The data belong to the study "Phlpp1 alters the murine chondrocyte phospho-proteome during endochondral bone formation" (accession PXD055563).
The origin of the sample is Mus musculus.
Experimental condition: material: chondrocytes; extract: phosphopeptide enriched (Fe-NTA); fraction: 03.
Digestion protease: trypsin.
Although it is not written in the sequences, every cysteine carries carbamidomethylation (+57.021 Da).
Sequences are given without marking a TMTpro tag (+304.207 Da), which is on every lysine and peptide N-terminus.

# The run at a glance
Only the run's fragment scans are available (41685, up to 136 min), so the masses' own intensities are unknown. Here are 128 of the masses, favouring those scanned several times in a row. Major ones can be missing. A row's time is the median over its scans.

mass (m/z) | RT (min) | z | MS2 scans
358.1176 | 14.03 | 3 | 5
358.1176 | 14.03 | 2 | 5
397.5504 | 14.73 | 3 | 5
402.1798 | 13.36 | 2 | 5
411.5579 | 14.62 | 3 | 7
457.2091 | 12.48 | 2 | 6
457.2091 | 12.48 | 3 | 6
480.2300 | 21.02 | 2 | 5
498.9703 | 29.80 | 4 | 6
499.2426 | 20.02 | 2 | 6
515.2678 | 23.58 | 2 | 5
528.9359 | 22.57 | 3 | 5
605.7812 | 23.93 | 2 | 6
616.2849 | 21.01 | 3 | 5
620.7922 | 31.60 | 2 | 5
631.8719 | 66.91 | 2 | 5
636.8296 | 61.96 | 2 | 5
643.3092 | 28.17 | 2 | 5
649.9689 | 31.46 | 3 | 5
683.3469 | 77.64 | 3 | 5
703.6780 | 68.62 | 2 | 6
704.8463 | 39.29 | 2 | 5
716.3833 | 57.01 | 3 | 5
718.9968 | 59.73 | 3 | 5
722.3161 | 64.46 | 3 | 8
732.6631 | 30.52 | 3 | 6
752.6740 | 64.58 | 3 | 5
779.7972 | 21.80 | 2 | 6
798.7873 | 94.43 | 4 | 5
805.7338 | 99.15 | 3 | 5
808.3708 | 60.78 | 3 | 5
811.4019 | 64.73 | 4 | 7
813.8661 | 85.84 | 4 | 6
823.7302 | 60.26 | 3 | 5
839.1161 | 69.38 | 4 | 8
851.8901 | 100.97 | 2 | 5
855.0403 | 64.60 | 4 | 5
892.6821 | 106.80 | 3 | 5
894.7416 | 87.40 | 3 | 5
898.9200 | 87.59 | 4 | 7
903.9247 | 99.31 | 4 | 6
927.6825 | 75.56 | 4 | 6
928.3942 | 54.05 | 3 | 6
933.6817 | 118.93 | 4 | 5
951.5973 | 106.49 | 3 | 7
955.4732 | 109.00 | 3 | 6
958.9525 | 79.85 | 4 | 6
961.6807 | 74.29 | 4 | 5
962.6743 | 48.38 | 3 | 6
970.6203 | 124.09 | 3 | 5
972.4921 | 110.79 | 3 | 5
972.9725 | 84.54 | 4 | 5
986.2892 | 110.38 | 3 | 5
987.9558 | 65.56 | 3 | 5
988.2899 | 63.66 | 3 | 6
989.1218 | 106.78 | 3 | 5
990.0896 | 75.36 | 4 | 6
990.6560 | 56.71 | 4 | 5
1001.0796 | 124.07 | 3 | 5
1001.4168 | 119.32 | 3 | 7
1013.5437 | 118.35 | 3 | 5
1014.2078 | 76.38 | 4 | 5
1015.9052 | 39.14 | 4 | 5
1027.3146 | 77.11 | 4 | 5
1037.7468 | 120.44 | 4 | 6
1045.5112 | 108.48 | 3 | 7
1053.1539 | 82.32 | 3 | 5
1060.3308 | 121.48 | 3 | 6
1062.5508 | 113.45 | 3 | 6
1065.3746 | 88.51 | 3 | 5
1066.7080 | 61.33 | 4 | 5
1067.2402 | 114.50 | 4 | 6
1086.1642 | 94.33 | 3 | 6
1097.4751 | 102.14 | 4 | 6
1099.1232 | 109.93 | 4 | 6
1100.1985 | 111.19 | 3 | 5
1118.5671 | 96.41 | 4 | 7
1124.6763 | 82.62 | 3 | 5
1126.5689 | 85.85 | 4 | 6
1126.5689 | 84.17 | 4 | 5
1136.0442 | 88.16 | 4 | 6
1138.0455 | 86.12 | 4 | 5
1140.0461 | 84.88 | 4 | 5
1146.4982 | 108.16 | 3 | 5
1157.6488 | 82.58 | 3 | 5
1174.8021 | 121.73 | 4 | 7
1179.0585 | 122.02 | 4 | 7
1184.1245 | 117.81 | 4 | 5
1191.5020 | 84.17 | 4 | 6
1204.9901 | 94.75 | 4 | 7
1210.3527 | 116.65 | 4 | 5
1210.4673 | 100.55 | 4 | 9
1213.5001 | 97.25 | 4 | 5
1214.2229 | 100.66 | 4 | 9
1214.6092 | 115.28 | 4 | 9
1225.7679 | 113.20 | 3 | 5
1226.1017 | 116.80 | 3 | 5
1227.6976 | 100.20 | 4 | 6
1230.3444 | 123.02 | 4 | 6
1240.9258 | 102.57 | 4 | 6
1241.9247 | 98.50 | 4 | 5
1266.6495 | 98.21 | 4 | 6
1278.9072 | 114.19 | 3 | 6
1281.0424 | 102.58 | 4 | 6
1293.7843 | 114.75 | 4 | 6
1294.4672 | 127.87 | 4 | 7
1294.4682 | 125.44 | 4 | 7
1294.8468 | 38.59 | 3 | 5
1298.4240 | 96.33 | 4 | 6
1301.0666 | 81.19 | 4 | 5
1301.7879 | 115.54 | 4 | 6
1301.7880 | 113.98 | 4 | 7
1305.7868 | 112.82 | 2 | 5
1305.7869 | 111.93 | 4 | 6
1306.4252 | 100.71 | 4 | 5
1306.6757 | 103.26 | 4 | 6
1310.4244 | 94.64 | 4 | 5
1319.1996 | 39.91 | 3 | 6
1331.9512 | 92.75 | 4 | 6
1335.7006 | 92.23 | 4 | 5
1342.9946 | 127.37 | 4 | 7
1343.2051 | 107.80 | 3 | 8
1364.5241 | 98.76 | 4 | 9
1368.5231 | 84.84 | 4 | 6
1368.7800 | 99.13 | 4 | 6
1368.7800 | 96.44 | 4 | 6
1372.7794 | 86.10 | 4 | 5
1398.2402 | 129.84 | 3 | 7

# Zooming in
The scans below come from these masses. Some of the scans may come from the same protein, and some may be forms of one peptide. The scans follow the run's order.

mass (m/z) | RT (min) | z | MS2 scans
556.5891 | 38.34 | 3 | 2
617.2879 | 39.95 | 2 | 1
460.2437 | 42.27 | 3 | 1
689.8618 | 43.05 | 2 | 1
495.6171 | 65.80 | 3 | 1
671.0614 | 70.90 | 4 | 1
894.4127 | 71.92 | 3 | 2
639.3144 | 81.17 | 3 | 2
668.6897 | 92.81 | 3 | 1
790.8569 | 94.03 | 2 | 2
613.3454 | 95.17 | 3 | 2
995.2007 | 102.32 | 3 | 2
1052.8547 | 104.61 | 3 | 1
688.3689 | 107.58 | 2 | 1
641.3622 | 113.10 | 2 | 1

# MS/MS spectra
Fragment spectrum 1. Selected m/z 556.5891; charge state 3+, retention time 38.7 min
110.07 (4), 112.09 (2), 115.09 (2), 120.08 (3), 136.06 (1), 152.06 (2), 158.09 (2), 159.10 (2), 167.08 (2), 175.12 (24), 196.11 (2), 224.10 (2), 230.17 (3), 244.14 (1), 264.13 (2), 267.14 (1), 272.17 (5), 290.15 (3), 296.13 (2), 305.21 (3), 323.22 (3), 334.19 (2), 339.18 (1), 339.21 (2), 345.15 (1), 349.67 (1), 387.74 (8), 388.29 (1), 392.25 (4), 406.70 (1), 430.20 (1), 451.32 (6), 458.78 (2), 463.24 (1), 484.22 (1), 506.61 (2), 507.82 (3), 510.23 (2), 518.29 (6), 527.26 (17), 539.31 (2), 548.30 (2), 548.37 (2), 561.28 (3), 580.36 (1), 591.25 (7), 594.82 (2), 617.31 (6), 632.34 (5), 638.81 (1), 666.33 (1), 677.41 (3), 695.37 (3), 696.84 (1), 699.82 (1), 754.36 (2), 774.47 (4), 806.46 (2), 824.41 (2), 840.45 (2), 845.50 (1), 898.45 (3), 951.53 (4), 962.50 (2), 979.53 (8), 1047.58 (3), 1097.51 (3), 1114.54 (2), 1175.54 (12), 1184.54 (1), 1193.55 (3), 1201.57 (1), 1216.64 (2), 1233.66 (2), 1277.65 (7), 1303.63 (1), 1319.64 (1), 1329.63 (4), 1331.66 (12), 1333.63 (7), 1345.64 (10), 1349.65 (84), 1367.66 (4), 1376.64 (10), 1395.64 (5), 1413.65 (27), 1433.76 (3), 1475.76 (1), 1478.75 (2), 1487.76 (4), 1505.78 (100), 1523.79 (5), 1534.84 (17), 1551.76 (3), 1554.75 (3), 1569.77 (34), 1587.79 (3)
Assignment: SFSS[Phospho]QRPGM[Oxidation]DR (weak, 50%); SFS[Phospho]SQRPGM[Oxidation]DR (weak, 40%)
Localization is not certain.
Protein: Protein PRRC2A (Prrc2a, Q7TSC1)
Fragment assignments under the best match: 112.09 imm R-NH3 | 120.08 imm F | 158.09 y1-NH3 | 175.12 y1 | 264.13 y5-CH4SO 2+ | 290.15 y2 | 296.13 y5 2+ | 305.21 intact tag | 392.25 b1 | 430.20 y4-CH4SO | 527.26 y5-CH4SO | 539.31 b2 | 591.25 y5 | 695.37 b4-H3PO4 | 979.53 b6-H3PO4

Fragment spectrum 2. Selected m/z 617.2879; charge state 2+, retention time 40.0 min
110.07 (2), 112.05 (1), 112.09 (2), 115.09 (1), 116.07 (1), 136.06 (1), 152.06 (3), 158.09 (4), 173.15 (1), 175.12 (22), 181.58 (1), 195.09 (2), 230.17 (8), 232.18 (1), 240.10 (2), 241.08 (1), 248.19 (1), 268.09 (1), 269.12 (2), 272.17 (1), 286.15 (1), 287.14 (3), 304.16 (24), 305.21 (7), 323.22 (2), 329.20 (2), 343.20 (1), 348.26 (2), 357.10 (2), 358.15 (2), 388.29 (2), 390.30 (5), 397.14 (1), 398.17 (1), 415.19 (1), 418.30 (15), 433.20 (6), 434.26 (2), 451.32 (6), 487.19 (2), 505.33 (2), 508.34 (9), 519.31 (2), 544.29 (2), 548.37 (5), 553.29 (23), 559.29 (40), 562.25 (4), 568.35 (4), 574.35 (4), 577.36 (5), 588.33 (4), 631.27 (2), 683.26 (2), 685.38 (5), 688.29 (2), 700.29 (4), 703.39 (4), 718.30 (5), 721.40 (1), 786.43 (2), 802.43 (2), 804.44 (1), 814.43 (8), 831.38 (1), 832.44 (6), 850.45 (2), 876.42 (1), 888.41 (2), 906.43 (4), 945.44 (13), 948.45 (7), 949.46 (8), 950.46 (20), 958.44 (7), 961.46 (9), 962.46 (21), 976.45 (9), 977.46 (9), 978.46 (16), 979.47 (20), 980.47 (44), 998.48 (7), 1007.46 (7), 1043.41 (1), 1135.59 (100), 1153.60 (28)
Assignment: ISS[Phospho]EEER (very strong, 98%)
Protein: MICOS complex subunit Mic19 (Chchd3, Q9CRB9)
Fragment assignments: 112.09 imm R-NH3 | 158.09 y1-NH3 | 175.12 y1 | 286.15 y2-H2O | 287.14 y2-NH3 | 304.16 y2 | 305.21 intact tag | 390.30 a1 | 415.19 y3-H2O | 418.30 b1 | 433.20 y3 | 505.33 b2 | 562.25 y4 | 574.35 b3-H3PO4 | 631.27 y5-H3PO4 | 703.39 b4-H3PO4 | 718.30 y6-H3PO4 | 832.44 b5-H3PO4

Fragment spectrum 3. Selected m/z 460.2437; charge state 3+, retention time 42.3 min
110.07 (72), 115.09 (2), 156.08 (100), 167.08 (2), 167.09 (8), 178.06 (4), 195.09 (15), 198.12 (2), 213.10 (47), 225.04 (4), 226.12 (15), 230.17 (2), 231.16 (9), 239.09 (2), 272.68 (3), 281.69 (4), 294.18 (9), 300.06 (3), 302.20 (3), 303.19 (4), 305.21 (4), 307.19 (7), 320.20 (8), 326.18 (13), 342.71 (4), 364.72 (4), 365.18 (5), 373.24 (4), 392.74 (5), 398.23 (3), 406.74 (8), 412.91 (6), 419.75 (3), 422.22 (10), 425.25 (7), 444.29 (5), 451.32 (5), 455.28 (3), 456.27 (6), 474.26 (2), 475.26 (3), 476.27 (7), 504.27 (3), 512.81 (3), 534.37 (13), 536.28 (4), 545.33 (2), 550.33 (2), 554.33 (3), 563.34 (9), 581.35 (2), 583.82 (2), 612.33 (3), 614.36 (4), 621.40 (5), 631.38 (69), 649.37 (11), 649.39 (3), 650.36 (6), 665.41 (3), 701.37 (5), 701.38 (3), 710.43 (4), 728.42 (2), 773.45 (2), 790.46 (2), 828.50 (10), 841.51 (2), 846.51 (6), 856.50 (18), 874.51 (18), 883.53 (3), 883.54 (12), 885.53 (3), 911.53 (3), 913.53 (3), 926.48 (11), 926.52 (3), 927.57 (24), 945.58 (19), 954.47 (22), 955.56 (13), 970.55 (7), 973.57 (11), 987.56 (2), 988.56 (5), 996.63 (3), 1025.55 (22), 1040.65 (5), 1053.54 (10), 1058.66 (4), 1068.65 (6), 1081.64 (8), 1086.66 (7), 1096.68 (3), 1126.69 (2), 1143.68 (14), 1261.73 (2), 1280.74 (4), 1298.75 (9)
Assignment: RTS[Phospho]PQVLGH (strong, 95%)
Protein: FMR1-interacting protein NUFIP2 (Nufip2, Q5F2E7)
Fragment assignments: 110.07 imm H | 156.08 y1 | 195.09 y2-H2O | 198.12 int. PQ-CO | 213.10 y2 | 226.12 int. PQ | 231.16 b1 2+ | 272.68 b2-H2O 2+ | 281.69 b2 2+ | 305.21 intact tag | 326.18 y3 | 364.72 b4-H3PO4 2+ | 365.18 b3 2+ | 425.25 y4 | 534.37 a2 | 536.28 y5-NH3 | 545.33 b2-NH3 | 563.34 b8-H3PO4 2+ | 583.82 b7 2+ | 612.33 b8 2+ | 631.38 b3-H3PO4 | 650.36 y6 | 701.37 a3 | 856.50 b5-H3PO4 | 926.48 a5 | 954.47 b5 | 955.56 b6-H3PO4 | 1025.55 a6 | 1053.54 b6 | 1068.65 b7-H3PO4

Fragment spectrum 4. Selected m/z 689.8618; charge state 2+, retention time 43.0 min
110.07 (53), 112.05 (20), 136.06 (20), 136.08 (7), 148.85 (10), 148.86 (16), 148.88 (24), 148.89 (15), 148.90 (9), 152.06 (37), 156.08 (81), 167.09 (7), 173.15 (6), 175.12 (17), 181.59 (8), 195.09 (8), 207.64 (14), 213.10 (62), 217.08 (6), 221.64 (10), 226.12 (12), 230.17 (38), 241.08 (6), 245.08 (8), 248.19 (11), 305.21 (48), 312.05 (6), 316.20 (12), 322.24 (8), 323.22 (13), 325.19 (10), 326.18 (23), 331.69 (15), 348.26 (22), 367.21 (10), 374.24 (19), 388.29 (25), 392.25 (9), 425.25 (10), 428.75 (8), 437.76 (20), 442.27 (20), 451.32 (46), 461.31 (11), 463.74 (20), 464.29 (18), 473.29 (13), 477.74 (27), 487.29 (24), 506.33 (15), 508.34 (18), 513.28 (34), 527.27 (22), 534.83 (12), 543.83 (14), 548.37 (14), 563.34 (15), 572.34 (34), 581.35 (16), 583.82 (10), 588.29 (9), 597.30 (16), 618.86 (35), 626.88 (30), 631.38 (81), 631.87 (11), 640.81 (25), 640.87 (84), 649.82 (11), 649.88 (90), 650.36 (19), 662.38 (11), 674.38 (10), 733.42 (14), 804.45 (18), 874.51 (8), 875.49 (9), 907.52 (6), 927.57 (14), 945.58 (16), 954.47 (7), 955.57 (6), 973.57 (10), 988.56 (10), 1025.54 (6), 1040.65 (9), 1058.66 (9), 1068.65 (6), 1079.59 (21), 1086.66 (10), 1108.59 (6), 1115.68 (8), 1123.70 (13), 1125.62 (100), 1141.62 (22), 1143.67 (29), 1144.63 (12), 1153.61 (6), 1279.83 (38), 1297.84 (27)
Same neutral mass as scan 3, in a different charge state. The peaks in common include scan 3's b5, b7 2+, y1, y2, y3, y4 and y6.
Assignment: RTS[Phospho]PQVLGH (moderate, 80%); RT[Phospho]SPQVLGH (very weak, 20%)
Localization is not certain.
Protein: FMR1-interacting protein NUFIP2 (Nufip2, Q5F2E7)
Fragment assignments under the best match: 110.07 imm H | 156.08 y1 | 195.09 y2-H2O | 213.10 y2 | 305.21 intact tag | 325.19 int. PQV | 326.18 y3 | 425.25 y4 | 428.75 b5-H3PO4 2+ | 461.31 b1 | 477.74 b5 2+ | 527.27 b6 2+ | 534.83 b7-H3PO4 2+ | 563.34 b8-H3PO4 2+ | 583.82 b7 2+ | 631.38 b3-H3PO4 | 640.87 p-H3PO4 2+ | 650.36 y6 | 954.47 b5 | 955.57 b6-H3PO4 | 1068.65 b7-H3PO4

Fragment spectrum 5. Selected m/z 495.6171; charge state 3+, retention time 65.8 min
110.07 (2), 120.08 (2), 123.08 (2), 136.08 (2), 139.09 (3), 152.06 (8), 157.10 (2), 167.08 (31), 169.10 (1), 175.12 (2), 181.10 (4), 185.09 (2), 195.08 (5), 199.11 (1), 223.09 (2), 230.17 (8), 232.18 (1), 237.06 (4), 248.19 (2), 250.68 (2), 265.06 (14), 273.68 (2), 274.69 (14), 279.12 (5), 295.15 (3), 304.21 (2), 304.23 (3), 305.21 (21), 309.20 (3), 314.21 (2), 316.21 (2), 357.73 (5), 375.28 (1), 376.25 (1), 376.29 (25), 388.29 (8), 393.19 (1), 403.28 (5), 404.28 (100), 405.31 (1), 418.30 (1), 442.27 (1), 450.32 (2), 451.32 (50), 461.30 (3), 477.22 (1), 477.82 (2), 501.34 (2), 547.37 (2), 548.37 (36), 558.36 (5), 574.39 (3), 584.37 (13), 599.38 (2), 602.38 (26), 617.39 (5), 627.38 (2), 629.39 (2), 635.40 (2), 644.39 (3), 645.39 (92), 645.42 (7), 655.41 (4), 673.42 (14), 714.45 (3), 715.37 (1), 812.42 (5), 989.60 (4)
Assignment: VPTAPS[Phospho]PK (very strong, 99%)
Protein: Atxn7l2 protein (Atxn7l2, Q5HZJ2)
Fragment assignments: 169.10 int. AP | 181.10 int. PT-H2O | 199.11 int. PT | 237.06 int. PS[Phospho]-CO | 265.06 int. PS[Phospho] | 274.69 y2 2+ | 305.21 intact tag | 309.20 y3-H3PO4 2+ | 357.73 y4-H3PO4 2+ | 376.29 a1 | 404.28 b1 | 451.32 y1 | 501.34 b2 | 548.37 y2 | 574.39 a3 | 584.37 b3-H2O | 602.38 b3 | 617.39 y3-H3PO4 | 645.42 a4 | 655.41 b4-H2O | 673.42 b4 | 714.45 y4-H3PO4 | 715.37 y3 | 812.42 y4

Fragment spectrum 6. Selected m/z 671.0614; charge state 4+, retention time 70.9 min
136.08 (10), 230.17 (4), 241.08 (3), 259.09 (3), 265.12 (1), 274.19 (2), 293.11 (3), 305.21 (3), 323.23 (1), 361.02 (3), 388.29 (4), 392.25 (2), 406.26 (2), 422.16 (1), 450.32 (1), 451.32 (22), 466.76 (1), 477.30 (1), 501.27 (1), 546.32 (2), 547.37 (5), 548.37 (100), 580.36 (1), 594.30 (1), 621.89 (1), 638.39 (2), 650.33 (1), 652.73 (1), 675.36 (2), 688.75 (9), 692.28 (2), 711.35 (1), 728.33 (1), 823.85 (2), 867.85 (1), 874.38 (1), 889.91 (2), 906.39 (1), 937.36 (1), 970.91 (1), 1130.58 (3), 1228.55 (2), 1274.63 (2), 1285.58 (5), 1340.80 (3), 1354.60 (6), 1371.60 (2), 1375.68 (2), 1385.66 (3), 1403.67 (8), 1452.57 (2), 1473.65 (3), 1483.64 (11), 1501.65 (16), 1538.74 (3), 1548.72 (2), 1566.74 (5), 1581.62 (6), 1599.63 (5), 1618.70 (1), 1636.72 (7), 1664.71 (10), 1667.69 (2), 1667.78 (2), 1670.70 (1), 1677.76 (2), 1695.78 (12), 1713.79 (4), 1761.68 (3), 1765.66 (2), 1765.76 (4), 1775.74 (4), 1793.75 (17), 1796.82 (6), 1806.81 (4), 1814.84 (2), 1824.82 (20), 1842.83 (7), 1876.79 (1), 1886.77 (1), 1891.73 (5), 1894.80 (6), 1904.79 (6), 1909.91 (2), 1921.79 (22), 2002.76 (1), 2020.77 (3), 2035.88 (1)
Assignment: TAS[Phospho]ETRS[Phospho]EGSEYEEIPK (strong, 85%); TASET[Phospho]RS[Phospho]EGSEYEEIPK (very weak, 10%)
Localization is not certain.
Protein: Protein PRRC2A (Prrc2a, Q7TSC1)
Fragment assignments under the best match: 136.08 imm Y | 241.08 int. EE-H2O | 259.09 int. EE | 265.12 int. EY-CO | 293.11 int. EY | 305.21 intact tag | 406.26 b1 | 422.16 int. EYE | 451.32 y1 | 466.76 b6-H3PO4 2+ | 477.30 b2 | 546.32 b3-H3PO4 | 548.37 y2 | 675.36 b4-H3PO4 | 692.28 b9 2+ | 937.36 b13-H2O 2+ | 1228.55 b8-H3PO4 | 1285.58 b9-H3PO4 | 1452.57 b10-H2O | 1501.65 b11-H3PO4 | 1581.62 b11-H2O | 1599.63 b11 | 1664.71 b12-H3PO4 | 1793.75 b13-H3PO4 | 1891.73 b13 | 2002.76 b14-H2O | 2020.77 b14 | 2035.88 b15-H3PO4

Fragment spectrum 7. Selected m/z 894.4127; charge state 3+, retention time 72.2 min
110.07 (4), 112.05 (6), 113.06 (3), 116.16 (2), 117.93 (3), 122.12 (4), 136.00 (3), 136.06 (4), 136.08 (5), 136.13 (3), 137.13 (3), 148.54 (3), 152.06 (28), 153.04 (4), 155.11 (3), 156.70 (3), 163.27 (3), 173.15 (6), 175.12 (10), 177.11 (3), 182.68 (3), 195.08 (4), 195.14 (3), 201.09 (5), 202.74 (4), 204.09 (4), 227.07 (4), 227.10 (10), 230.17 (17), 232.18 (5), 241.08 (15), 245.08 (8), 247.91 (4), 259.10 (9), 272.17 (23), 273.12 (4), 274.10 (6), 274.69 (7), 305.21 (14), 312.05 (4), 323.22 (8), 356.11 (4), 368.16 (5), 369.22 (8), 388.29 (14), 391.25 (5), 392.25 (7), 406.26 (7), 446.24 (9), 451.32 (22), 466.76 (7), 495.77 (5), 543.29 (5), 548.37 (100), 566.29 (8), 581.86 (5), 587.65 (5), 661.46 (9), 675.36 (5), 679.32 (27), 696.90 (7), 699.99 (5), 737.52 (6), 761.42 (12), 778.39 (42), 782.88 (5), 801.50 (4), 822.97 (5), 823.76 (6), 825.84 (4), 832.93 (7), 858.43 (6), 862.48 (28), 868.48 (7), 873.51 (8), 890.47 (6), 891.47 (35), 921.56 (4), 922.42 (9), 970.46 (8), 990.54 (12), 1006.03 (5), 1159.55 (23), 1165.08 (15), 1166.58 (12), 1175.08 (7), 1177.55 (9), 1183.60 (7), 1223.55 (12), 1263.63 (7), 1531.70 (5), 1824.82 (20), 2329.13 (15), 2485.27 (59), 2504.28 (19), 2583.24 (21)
Assignment: TAS[Phospho]ETRSEGS[Phospho]EYEEIPK (very weak, 25%); TAS[Phospho]ETRSEGSEY[Phospho]EEIPK (very weak, 25%); TAS[Phospho]ETRS[Phospho]EGSEYEEIPK (very weak, 15%); TASET[Phospho]RSEGSEY[Phospho]EEIPK (very weak, 10%); something else (very weak, 25%)
Localization is not certain.
Protein: Protein PRRC2A (Prrc2a, Q7TSC1), if the peptide is right
Fragment assignments under the best match: 136.08 imm Y | 274.69 y2 2+ | 305.21 intact tag | 406.26 b1 | 451.32 y1 | 466.76 b6-H3PO4 2+ | 548.37 y2 | 661.46 y3 | 675.36 b4-H3PO4

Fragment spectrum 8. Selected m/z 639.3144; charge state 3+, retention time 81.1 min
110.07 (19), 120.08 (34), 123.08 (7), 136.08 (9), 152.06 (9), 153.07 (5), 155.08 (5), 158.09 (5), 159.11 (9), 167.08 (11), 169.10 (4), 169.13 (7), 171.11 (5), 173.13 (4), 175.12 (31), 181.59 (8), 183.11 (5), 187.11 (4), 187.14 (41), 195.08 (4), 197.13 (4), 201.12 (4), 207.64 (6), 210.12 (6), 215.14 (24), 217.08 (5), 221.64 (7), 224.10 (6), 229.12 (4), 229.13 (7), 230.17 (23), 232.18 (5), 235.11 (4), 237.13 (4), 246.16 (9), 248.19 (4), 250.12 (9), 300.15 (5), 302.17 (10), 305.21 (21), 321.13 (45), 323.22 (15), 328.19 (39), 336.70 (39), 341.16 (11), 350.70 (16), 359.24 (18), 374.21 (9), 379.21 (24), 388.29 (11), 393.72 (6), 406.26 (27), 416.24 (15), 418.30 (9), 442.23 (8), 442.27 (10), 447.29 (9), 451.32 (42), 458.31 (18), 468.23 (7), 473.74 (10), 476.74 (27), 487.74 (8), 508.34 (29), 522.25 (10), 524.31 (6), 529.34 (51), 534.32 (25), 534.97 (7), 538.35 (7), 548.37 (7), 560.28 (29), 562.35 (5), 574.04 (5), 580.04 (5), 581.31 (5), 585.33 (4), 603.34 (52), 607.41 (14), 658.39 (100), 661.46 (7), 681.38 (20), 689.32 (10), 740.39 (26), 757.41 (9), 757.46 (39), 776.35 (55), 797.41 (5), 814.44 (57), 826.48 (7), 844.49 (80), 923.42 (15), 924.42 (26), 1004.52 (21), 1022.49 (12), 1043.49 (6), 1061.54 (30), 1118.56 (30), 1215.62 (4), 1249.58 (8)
Assignment: TQS[Phospho]PGGCSVEAVLAR (very strong, 99%)
Protein: Protein HEXIM2 (Hexim2, Q3TVI4)
Fragment assignments: 158.09 y1-NH3 | 175.12 y1 | 229.13 y2-NH3 | 246.16 y2 | 300.15 int. VEA | 305.21 intact tag | 359.24 y3 | 406.26 b1 | 458.31 y4 | 529.34 y5 | 534.32 b2 | 603.34 b3-H3PO4 | 658.39 y6 | 757.41 b5-H3PO4 | 757.46 y7 | 814.44 b6-H3PO4 | 826.48 y8-H2O | 844.49 y8 | 1004.52 y9 | 1061.54 y10 | 1118.56 y11 | 1215.62 y12

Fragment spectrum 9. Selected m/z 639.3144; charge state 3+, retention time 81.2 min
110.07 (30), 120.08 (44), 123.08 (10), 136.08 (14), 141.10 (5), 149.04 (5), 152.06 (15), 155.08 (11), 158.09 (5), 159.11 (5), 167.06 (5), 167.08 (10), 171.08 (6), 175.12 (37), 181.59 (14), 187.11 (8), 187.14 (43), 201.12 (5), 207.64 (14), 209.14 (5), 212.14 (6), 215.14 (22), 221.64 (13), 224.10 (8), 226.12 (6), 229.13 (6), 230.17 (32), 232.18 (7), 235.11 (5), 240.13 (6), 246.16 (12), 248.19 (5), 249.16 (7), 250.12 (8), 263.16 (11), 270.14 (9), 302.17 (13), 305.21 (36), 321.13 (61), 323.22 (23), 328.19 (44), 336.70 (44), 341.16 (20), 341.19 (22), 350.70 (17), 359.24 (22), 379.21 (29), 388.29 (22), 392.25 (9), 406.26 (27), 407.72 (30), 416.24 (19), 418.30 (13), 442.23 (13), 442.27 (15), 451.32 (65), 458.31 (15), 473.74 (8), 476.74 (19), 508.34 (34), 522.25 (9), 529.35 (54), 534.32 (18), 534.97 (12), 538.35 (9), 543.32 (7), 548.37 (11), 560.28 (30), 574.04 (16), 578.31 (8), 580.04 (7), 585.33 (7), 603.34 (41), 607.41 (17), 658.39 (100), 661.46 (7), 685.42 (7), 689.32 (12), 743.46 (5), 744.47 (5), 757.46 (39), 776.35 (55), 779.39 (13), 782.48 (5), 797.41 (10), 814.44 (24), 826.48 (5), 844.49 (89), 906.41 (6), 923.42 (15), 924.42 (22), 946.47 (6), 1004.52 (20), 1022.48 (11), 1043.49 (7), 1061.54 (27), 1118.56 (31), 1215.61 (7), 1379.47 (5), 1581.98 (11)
The same precursor as scan 8 and at about the same time. Shared peaks include scan 8's y5, y6, y7, y8, y9, y10, y11 and y12.
Assignment: TQS[Phospho]PGGCSVEAVLAR (very strong, 99%)
Protein: Protein HEXIM2 (Hexim2, Q3TVI4)
Fragment assignments: 158.09 y1-NH3 | 175.12 y1 | 229.13 y2-NH3 | 246.16 y2 | 305.21 intact tag | 359.24 y3 | 406.26 b1 | 458.31 y4 | 529.35 y5 | 534.32 b2 | 603.34 b3-H3PO4 | 658.39 y6 | 757.46 y7 | 814.44 b6-H3PO4 | 826.48 y8-H2O | 844.49 y8 | 1004.52 y9 | 1061.54 y10 | 1118.56 y11 | 1215.61 y12

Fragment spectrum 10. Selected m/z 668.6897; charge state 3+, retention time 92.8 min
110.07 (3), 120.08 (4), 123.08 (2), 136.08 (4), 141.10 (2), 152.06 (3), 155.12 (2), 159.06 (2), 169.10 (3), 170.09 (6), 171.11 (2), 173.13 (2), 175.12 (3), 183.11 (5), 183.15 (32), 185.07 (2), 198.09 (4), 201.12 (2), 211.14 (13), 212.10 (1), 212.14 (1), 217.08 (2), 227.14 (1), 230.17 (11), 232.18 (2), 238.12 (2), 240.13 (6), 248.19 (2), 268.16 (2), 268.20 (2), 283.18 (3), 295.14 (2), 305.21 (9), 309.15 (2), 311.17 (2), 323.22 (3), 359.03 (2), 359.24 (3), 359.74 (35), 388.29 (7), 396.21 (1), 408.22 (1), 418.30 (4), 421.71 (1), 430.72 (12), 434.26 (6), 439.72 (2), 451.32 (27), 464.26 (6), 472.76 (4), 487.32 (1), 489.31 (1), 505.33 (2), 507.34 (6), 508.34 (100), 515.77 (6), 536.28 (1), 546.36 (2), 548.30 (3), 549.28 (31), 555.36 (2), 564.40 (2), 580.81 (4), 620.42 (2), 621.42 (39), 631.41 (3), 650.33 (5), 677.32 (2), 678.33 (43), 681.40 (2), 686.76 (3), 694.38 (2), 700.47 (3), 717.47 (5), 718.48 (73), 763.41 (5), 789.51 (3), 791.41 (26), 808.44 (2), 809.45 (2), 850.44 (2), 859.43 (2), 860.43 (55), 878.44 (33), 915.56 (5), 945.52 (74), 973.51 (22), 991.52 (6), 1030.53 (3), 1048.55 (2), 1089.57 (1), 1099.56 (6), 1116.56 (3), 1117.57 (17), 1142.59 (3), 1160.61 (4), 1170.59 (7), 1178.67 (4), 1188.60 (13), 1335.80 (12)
Assignment: EDELSIGS[Phospho]APLGK (very strong, 99%)
Protein: Intermembrane lipid transfer protein VPS13B (Vps13b, Q80TY5)
Fragment assignments: 141.10 int. AP-CO | 169.10 int. AP | 171.11 int. IG | 173.13 int. LS-CO | 183.11 int. LS-H2O | 183.15 int. PL-CO | 201.12 int. LS | 211.14 int. PL | 268.16 int. PLG | 305.21 intact tag | 359.74 y4 2+ | 434.26 b1 | 451.32 y1 | 508.34 y2 | 549.28 b2 | 621.42 y3 | 650.33 a3 | 678.33 b3 | 700.47 y4-H2O | 718.48 y4 | 763.41 a4 | 789.51 y5 | 791.41 b4 | 850.44 a5 | 860.43 b5-H2O | 878.44 b5 | 915.56 y7-H3PO4 | 973.51 b6-H2O | 991.52 b6 | 1030.53 b7-H2O | 1048.55 b7 | 1117.57 b8-H3PO4 | 1188.60 b9-H3PO4

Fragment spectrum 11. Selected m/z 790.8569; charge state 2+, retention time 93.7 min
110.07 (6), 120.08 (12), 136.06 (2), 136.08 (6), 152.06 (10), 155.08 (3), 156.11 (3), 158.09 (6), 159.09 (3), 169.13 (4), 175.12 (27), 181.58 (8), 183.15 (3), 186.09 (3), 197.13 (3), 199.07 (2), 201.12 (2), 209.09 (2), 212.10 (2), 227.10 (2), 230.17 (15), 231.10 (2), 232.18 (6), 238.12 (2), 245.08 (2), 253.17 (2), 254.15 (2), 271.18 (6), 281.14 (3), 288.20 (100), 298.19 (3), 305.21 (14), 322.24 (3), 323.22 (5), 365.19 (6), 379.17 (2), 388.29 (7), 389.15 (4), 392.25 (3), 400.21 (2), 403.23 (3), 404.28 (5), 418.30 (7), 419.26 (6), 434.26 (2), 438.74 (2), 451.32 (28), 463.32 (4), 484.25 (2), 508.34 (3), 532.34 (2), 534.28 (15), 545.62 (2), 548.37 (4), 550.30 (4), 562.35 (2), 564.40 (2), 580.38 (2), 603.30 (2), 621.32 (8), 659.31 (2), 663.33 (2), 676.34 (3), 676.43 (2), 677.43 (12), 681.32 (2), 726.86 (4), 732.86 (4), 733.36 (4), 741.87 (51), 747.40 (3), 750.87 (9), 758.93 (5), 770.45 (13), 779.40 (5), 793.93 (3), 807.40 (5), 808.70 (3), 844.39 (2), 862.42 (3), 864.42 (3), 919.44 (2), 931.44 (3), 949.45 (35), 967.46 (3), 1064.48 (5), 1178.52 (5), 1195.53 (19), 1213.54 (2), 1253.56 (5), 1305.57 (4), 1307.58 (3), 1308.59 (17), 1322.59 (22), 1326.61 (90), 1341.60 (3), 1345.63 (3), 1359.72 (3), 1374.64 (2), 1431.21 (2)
Assignment: NDSWGS[Phospho]FDLR (very strong, 99%)
Protein: FMR1-interacting protein NUFIP2 (Nufip2, Q5F2E7)
Fragment assignments: 120.08 imm F | 158.09 y1-NH3 | 159.09 imm W | 175.12 y1 | 271.18 y2-NH3 | 288.20 y2 | 305.21 intact tag | 389.15 int. DSW | 403.23 y3 | 419.26 b1 | 534.28 b2 | 550.30 y4 | 603.30 b3-H2O | 621.32 b3 | 676.34 y6-H3PO4 | 741.87 p-H3PO4 2+ | 779.40 a4 | 807.40 b4 | 862.42 y7-H3PO4 | 864.42 b5 | 949.45 y8-H3PO4 | 1064.48 y9-H3PO4 | 1195.53 b8-H3PO4

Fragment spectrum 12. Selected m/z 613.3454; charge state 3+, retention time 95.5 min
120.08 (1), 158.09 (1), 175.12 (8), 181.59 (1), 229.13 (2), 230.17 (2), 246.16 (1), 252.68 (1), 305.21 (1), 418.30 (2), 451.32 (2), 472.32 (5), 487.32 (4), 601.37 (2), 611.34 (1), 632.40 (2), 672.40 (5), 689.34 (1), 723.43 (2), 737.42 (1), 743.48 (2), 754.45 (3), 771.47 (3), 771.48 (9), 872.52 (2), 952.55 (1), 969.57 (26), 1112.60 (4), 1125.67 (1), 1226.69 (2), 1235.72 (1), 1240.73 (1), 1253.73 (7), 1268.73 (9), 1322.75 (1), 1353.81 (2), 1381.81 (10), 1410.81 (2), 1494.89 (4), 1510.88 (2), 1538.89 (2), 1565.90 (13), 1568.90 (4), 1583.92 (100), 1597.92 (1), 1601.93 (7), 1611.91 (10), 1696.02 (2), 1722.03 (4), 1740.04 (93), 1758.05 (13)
Assignment: LS[Phospho]QRPTVAELLAR (very strong, 99%)
Protein: Phosphatase and actin regulator 4 (Phactr4, Q501J7)
Fragment assignments: 158.09 y1-NH3 | 175.12 y1 | 229.13 y2-NH3 | 246.16 y2 | 305.21 intact tag | 418.30 b1 | 472.32 y4 | 487.32 b2-H3PO4 | 601.37 y5 | 611.34 int. PTVAEL | 672.40 y6 | 754.45 y7-NH3 | 771.47 y7 | 771.48 b4-H3PO4 | 872.52 y8 | 952.55 y9-NH3 | 969.57 y9 | 1125.67 y10 | 1235.72 y11-H2O | 1253.73 y11 | 1268.73 b9-H3PO4 | 1322.75 y12-H3PO4 | 1381.81 b10-H3PO4 | 1494.89 b11-H3PO4

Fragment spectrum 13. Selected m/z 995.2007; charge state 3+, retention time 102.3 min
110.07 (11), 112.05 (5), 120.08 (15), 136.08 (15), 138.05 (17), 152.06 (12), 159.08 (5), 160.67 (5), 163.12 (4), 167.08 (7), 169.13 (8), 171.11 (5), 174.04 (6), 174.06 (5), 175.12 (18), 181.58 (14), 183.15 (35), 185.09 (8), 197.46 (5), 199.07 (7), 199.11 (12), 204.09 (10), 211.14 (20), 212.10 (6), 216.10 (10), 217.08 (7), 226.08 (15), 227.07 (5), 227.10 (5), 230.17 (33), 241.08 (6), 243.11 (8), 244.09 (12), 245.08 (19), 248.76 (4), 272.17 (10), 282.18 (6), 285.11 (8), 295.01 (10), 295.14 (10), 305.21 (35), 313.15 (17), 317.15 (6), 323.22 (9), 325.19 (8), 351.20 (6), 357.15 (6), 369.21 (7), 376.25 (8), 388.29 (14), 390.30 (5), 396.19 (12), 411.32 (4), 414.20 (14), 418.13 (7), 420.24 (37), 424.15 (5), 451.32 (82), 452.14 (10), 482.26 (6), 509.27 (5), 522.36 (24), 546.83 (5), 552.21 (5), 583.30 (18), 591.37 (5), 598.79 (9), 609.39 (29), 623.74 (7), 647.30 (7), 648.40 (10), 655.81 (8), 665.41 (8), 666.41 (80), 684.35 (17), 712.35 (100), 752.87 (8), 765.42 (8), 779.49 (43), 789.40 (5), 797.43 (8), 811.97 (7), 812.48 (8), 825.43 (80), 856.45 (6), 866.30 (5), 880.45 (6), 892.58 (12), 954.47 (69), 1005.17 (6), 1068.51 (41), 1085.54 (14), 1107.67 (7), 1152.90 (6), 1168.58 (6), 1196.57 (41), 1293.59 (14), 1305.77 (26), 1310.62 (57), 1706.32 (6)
Assignment: DYEIENQNPLASPTNTLLGSAK (very strong, 99%)
Protein: FMR1-interacting protein NUFIP2 (Nufip2, Q5F2E7)
Fragment assignments: 136.08 imm Y | 159.08 int. AS | 167.08 int. SP-H2O | 171.11 int. LG | 183.15 int. PL-CO | 185.09 int. SP | 199.11 int. PT | 211.14 int. PL | 212.10 int. NP | 216.10 int. TN | 226.08 int. EN-H2O | 243.11 int. NQ | 244.09 int. EN | 282.18 int. PLA | 295.14 int. PTN-H2O | 305.21 intact tag | 313.15 int. PTN | 317.15 int. TNT | 325.19 int. NPL | 357.15 int. NQN | 369.21 int. PLAS | 414.20 int. PTNT | 420.24 b1 | 451.32 y1 | 522.36 y2 | 583.30 b2 | 591.37 y3-H2O | 609.39 y3 | 648.40 y4-H2O | 666.41 y4 | 684.35 a3 | 712.35 b3 | 779.49 y5 | 797.43 a4 | 825.43 b4 | 892.58 y6 | 954.47 b5 | 1068.51 b6 | 1107.67 y8 | 1168.58 a7 | 1196.57 b7 | 1293.59 b8-NH3 | 1305.77 y10 | 1310.62 b8

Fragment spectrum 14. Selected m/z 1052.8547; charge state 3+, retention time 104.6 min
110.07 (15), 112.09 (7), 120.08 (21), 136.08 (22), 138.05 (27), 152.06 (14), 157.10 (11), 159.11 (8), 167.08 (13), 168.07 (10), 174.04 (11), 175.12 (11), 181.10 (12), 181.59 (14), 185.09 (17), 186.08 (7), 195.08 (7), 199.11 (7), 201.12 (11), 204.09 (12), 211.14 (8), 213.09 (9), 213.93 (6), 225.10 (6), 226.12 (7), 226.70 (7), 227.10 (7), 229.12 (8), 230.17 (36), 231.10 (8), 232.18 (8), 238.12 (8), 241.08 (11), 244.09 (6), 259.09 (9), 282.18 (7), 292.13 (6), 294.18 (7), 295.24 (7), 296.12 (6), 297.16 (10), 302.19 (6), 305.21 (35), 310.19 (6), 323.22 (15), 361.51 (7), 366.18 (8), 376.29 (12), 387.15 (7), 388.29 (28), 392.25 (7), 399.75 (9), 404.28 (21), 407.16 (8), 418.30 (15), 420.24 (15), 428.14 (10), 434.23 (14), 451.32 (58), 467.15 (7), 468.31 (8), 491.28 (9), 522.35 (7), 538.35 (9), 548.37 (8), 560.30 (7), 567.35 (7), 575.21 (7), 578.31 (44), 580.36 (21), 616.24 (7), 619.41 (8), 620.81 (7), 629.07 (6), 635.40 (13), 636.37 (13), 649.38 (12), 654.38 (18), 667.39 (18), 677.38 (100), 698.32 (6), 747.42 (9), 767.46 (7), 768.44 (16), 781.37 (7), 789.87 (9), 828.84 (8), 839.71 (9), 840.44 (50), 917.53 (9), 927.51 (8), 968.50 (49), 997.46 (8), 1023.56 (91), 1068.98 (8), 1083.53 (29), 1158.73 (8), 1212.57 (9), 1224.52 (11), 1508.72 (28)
Assignment: DASVYQDES[Phospho]NLSVLDIPSATSEK (very strong, 98%)
Protein: Transcription initiation factor TFIID subunit 1 (Taf1, Q80UV9)
Fragment assignments: 136.08 imm Y | 157.10 int. PS-CO | 167.08 int. PS-H2O | 185.09 int. PS | 201.12 int. LS | 211.14 int. IP | 229.12 int. LD | 244.09 int. QD | 292.13 int. YQ | 305.21 intact tag | 392.25 a1 | 407.16 int. YQD | 420.24 b1 | 451.32 y1 | 491.28 b2 | 560.30 b3-H2O | 578.31 b3 | 580.36 y2 | 649.38 y3-H2O | 667.39 y3 | 677.38 b4 | 768.44 y4 | 840.44 b5 | 968.50 b6 | 1023.56 y7 | 1083.53 b7 | 1212.57 b8 | 1508.72 b11-H3PO4

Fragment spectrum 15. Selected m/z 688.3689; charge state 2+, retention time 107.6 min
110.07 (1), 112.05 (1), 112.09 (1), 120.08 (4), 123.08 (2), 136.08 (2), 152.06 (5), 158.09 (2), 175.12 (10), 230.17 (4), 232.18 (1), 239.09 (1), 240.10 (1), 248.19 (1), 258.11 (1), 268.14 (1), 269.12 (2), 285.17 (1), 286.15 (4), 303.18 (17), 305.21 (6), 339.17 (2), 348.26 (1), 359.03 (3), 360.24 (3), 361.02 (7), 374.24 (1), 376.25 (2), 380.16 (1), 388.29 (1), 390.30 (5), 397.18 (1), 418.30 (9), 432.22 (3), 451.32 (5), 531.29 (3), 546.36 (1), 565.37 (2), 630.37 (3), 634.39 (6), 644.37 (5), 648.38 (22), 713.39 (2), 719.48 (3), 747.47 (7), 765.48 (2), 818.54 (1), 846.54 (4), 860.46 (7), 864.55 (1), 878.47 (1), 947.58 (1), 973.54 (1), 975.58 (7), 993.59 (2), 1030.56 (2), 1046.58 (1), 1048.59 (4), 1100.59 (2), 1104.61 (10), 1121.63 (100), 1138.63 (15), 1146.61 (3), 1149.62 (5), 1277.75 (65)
Assignment: IFS[Phospho]IVEQR (very strong, 99%)
Protein: Histidine--tRNA ligase, cytoplasmic (Hars1, Q61035)
Fragment assignments: 112.09 imm R-NH3 | 120.08 imm F | 158.09 y1-NH3 | 175.12 y1 | 285.17 y2-H2O | 286.15 y2-NH3 | 303.18 y2 | 305.21 intact tag | 380.16 int. S[Phospho]IV | 390.30 a1 | 397.18 y6-H2O 2+ | 418.30 b1 | 432.22 y3 | 531.29 y4 | 565.37 b2 | 634.39 b3-H3PO4 | 644.37 y5 | 713.39 y6-H3PO4 | 747.47 b4-H3PO4 | 846.54 b5-H3PO4 | 860.46 y7-H3PO4 | 975.58 b6-H3PO4

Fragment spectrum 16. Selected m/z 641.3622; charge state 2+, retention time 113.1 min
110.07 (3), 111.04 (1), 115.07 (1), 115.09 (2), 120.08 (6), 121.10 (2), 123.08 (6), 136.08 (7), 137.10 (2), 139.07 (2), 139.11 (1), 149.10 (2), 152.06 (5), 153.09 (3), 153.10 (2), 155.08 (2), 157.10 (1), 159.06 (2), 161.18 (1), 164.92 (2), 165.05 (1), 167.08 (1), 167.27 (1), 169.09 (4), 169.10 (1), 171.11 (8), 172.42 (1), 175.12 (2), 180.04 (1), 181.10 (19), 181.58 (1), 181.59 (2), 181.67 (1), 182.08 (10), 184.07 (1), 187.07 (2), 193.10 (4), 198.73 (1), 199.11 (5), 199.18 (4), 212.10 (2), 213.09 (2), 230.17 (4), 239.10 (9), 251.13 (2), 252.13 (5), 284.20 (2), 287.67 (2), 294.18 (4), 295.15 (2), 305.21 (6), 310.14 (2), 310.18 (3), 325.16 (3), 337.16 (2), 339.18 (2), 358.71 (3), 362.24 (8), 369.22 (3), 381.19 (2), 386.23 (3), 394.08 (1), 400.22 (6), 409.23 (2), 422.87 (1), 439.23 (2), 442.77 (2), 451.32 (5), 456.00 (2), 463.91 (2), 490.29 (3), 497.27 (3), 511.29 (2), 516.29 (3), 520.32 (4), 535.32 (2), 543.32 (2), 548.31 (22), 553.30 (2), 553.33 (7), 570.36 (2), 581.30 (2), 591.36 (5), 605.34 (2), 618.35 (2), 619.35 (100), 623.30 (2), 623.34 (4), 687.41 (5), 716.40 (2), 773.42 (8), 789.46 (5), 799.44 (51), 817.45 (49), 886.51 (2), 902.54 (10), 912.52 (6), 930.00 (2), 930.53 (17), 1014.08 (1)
Assignment: no confident match

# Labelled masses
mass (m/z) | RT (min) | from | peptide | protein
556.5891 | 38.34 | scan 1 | SFSS[Phospho]QRPGM[Oxidation]DR (site uncertain) | Prrc2a
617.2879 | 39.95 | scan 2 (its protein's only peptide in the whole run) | ISS[Phospho]EEER | Chchd3 (rests on one peptide)
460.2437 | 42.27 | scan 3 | RTS[Phospho]PQVLGH | Nufip2
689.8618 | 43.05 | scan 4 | RTS[Phospho]PQVLGH (site uncertain) | Nufip2
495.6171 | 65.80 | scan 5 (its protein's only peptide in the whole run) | VPTAPS[Phospho]PK | Atxn7l2 (rests on one peptide)
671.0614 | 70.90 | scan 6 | TAS[Phospho]ETRS[Phospho]EGSEYEEIPK (site uncertain) | Prrc2a
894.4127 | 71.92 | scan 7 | TAS[Phospho]ETRSEGS[Phospho]EYEEIPK (only a guess) | Prrc2a, if the peptide is right
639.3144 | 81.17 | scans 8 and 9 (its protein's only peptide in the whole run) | TQS[Phospho]PGGCSVEAVLAR | Hexim2 (rests on one peptide)
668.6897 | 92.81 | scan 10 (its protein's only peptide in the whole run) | EDELSIGS[Phospho]APLGK | Vps13b (rests on one peptide)
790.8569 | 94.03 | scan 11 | NDSWGS[Phospho]FDLR | Nufip2
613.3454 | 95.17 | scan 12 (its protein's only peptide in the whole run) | LS[Phospho]QRPTVAELLAR | Phactr4 (rests on one peptide)
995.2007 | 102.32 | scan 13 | DYEIENQNPLASPTNTLLGSAK | Nufip2
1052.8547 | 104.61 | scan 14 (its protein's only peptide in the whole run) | DASVYQDES[Phospho]NLSVLDIPSATSEK | Taf1 (rests on one peptide)
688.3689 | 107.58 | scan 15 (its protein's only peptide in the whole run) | IFS[Phospho]IVEQR | Hars1 (rests on one peptide)
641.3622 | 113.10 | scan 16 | unknown | -

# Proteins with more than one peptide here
- Scans 1 and 6: 2 peptides of Protein PRRC2A (Prrc2a, Q7TSC1). These scans cover residues 1081-1097 and 1380-1390 of its 2158 residues. Scan 7 may belong here too.
- Scans 3, 4, 11 and 13: 3 peptides of FMR1-interacting protein NUFIP2 (Nufip2, Q5F2E7). These scans cover residues 568-576, 615-636 and 647-656 of its 692 residues.